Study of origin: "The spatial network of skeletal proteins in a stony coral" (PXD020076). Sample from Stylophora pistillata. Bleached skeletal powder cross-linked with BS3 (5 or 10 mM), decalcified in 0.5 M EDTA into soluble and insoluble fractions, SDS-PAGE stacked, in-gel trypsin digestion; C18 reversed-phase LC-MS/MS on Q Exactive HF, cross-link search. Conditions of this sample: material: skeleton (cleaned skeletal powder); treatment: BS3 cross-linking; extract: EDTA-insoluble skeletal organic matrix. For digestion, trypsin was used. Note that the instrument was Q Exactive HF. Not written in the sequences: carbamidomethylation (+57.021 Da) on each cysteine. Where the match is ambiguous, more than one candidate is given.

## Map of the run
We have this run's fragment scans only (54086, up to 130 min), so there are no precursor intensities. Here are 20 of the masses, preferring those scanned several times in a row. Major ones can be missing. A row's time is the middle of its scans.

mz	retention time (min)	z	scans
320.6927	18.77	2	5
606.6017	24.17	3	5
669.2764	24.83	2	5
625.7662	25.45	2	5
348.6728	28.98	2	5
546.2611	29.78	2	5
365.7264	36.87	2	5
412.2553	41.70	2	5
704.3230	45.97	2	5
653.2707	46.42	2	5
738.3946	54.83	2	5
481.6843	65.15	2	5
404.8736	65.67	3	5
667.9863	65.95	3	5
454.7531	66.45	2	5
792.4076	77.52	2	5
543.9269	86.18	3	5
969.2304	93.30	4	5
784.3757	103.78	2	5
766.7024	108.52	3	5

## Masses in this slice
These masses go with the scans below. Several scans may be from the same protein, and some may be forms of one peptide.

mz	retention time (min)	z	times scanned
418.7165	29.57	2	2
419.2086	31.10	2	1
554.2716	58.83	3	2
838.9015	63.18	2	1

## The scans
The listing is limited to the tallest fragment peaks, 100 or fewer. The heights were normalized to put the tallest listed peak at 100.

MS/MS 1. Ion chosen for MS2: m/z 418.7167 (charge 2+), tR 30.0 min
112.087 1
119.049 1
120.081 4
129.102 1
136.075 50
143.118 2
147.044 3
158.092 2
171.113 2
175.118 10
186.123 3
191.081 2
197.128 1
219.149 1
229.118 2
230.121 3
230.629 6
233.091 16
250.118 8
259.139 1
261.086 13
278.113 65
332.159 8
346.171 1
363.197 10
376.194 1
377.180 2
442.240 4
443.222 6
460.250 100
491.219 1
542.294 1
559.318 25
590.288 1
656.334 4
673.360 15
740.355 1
Leading candidate: YNVPSTR, highly likely, 95%
Source protein: C3/C5 convertase (C3, A0A2B4SDG2)
Explained peaks:
m/z 175.12: y1
m/z 363.20: y3
m/z 460.25: y4
m/z 230.63: y4++
m/z 559.32: y5
m/z 673.36: y6
m/z 278.11: b2
m/z 377.18: b3
m/z 158.09: y1-NH3
m/z 259.14: y2-NH3
m/z 346.17: y3-NH3
m/z 442.24: y4-H2O
m/z 443.22: y4-NH3
m/z 542.29: y5-NH3
m/z 656.33: y6-NH3
m/z 261.09: b2-NH3
m/z 250.12: a2
m/z 197.13: internal VP
m/z 112.09: immonium R-NH3
m/z 136.08: immonium Y

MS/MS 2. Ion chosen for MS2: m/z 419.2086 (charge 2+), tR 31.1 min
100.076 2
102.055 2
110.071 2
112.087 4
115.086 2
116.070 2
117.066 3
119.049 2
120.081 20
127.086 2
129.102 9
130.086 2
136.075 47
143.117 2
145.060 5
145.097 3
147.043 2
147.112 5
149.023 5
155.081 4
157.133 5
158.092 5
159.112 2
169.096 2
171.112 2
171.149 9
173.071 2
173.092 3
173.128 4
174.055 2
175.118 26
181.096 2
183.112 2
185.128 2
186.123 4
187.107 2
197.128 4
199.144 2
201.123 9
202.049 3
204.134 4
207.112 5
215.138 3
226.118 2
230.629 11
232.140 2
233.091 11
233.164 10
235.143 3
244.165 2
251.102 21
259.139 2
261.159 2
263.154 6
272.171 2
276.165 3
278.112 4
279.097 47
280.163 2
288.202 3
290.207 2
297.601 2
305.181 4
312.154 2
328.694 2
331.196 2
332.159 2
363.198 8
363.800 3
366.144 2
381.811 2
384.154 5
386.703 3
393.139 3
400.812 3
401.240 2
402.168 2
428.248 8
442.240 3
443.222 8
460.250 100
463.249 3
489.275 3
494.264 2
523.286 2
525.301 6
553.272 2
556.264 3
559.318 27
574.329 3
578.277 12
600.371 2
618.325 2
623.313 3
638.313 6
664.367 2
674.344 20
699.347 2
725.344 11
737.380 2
Against scan 1, the neutral mass is about 0.98 Da heavier. The peaks in common include scan 1's y1, y3, y4, y4++ and y5. Moved by the same mass: that scan's b2 to 279.10, y6 to 674.34.
Leading candidate: YN[Deamidated]VPSTR, almost certain, 99%
Source protein: C3/C5 convertase (C3, A0A2B4SDG2)
Explained peaks:
m/z 175.12: y1
m/z 276.17: y2
m/z 363.20: y3
m/z 460.25: y4
m/z 230.63: y4++
m/z 559.32: y5
m/z 280.16: y5++
m/z 674.34: y6
m/z 279.10: b2
m/z 158.09: y1-NH3
m/z 259.14: y2-NH3
m/z 442.24: y4-H2O
m/z 443.22: y4-NH3
m/z 251.10: a2
m/z 197.13: internal VP
m/z 312.15: internal N[Deamidated]VP
m/z 112.09: immonium R-NH3
m/z 136.08: immonium Y

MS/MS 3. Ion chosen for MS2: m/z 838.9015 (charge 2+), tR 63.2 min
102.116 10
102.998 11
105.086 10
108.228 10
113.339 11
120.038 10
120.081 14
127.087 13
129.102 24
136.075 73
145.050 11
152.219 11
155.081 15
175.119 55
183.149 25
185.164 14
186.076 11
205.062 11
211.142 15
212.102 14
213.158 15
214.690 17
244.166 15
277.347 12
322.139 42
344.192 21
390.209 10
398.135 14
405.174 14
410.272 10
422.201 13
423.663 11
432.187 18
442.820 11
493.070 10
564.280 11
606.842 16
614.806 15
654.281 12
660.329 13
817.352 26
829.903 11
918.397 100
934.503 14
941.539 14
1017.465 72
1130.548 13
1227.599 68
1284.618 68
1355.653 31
Leading candidate: TGYAGPIVTYM[Dioxidation]TSQR, highly likely, 85%
Source protein: C3/C5 convertase (C3, A0A2B4SDG2)
Explained peaks:
m/z 175.12: y1
m/z 390.21: y3
m/z 654.28: y5
m/z 817.35: y6
m/z 918.40: y7
m/z 1017.47: y8
m/z 1130.55: y9
m/z 1227.60: y10
m/z 1284.62: y11
m/z 1355.65: y12
m/z 322.14: b3
m/z 660.33: b7
m/z 432.19: b5-H2O
m/z 829.90: parent-H2O++
m/z 127.09: internal GP-CO
m/z 155.08: internal GP
m/z 183.15: internal PI-CO
m/z 185.16: internal IV-CO
m/z 211.14: internal PI
m/z 213.16: internal IV
m/z 136.08: immonium Y

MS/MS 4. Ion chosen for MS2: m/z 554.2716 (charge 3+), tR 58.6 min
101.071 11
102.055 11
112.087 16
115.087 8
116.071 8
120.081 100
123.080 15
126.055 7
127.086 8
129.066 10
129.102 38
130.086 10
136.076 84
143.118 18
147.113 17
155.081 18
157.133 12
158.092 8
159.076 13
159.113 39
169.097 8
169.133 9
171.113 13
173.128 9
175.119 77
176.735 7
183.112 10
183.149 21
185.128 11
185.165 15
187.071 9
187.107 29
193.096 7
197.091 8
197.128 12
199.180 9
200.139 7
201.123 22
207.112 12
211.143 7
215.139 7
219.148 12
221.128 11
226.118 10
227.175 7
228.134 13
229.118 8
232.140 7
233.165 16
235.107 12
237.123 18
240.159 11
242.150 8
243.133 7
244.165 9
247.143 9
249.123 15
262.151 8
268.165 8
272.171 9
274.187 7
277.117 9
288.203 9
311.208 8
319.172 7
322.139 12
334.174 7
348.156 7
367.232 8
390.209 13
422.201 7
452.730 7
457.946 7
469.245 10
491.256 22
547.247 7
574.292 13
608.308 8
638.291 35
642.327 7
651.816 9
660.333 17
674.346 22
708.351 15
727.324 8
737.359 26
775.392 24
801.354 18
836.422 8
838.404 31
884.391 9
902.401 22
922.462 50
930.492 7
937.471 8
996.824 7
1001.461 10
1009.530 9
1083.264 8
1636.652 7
Against scan 3, this peptide measures about 16.00 Da lighter. Recurring here: scan 3's b3, b7, y1 and y3. Shifted by that mass: that scan's y5 to 638.29, y6 to 801.35, y7 to 902.40, y8 to 1001.46.
Leading candidate: TGYAGPIVTYM[Oxidation]TSQR, almost certain, 99%
Source protein: C3/C5 convertase (C3, A0A2B4SDG2)
Explained peaks:
m/z 175.12: y1
m/z 390.21: y3
m/z 491.26: y4
m/z 638.29: y5
m/z 801.35: y6
m/z 902.40: y7
m/z 1001.46: y8
m/z 159.08: b2
m/z 322.14: b3
m/z 547.25: b6
m/z 660.33: b7
m/z 158.09: y1-NH3
m/z 237.12: y4-H2O++
m/z 574.29: y5-CH4SO
m/z 737.36: y6-CH4SO
m/z 838.40: y7-CH4SO
m/z 884.39: y7-H2O
m/z 937.47: y8-CH4SO
m/z 642.33: b7-H2O
m/z 226.12: internal AGP
m/z 268.17: internal GPI
m/z 367.23: internal GPIV
m/z 101.07: immonium Q
m/z 112.09: immonium R-NH3
m/z 136.08: immonium Y

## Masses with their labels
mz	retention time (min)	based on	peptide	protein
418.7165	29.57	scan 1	YNVPSTR	C3/C5 convertase (A0A2B4SDG2)
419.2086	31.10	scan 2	YN[Deamidated]VPSTR	C3/C5 convertase (A0A2B4SDG2)
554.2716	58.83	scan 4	TGYAGPIVTYM[Oxidation]TSQR	C3/C5 convertase (A0A2B4SDG2)
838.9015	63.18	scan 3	TGYAGPIVTYM[Dioxidation]TSQR	C3/C5 convertase (A0A2B4SDG2)

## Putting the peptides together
- Scans 1, 2, 3 and 4: 2 peptides of C3/C5 convertase (C3, A0A2B4SDG2). These scans cover residues 2084-2098 and 2189-2195 of its 2548 residues.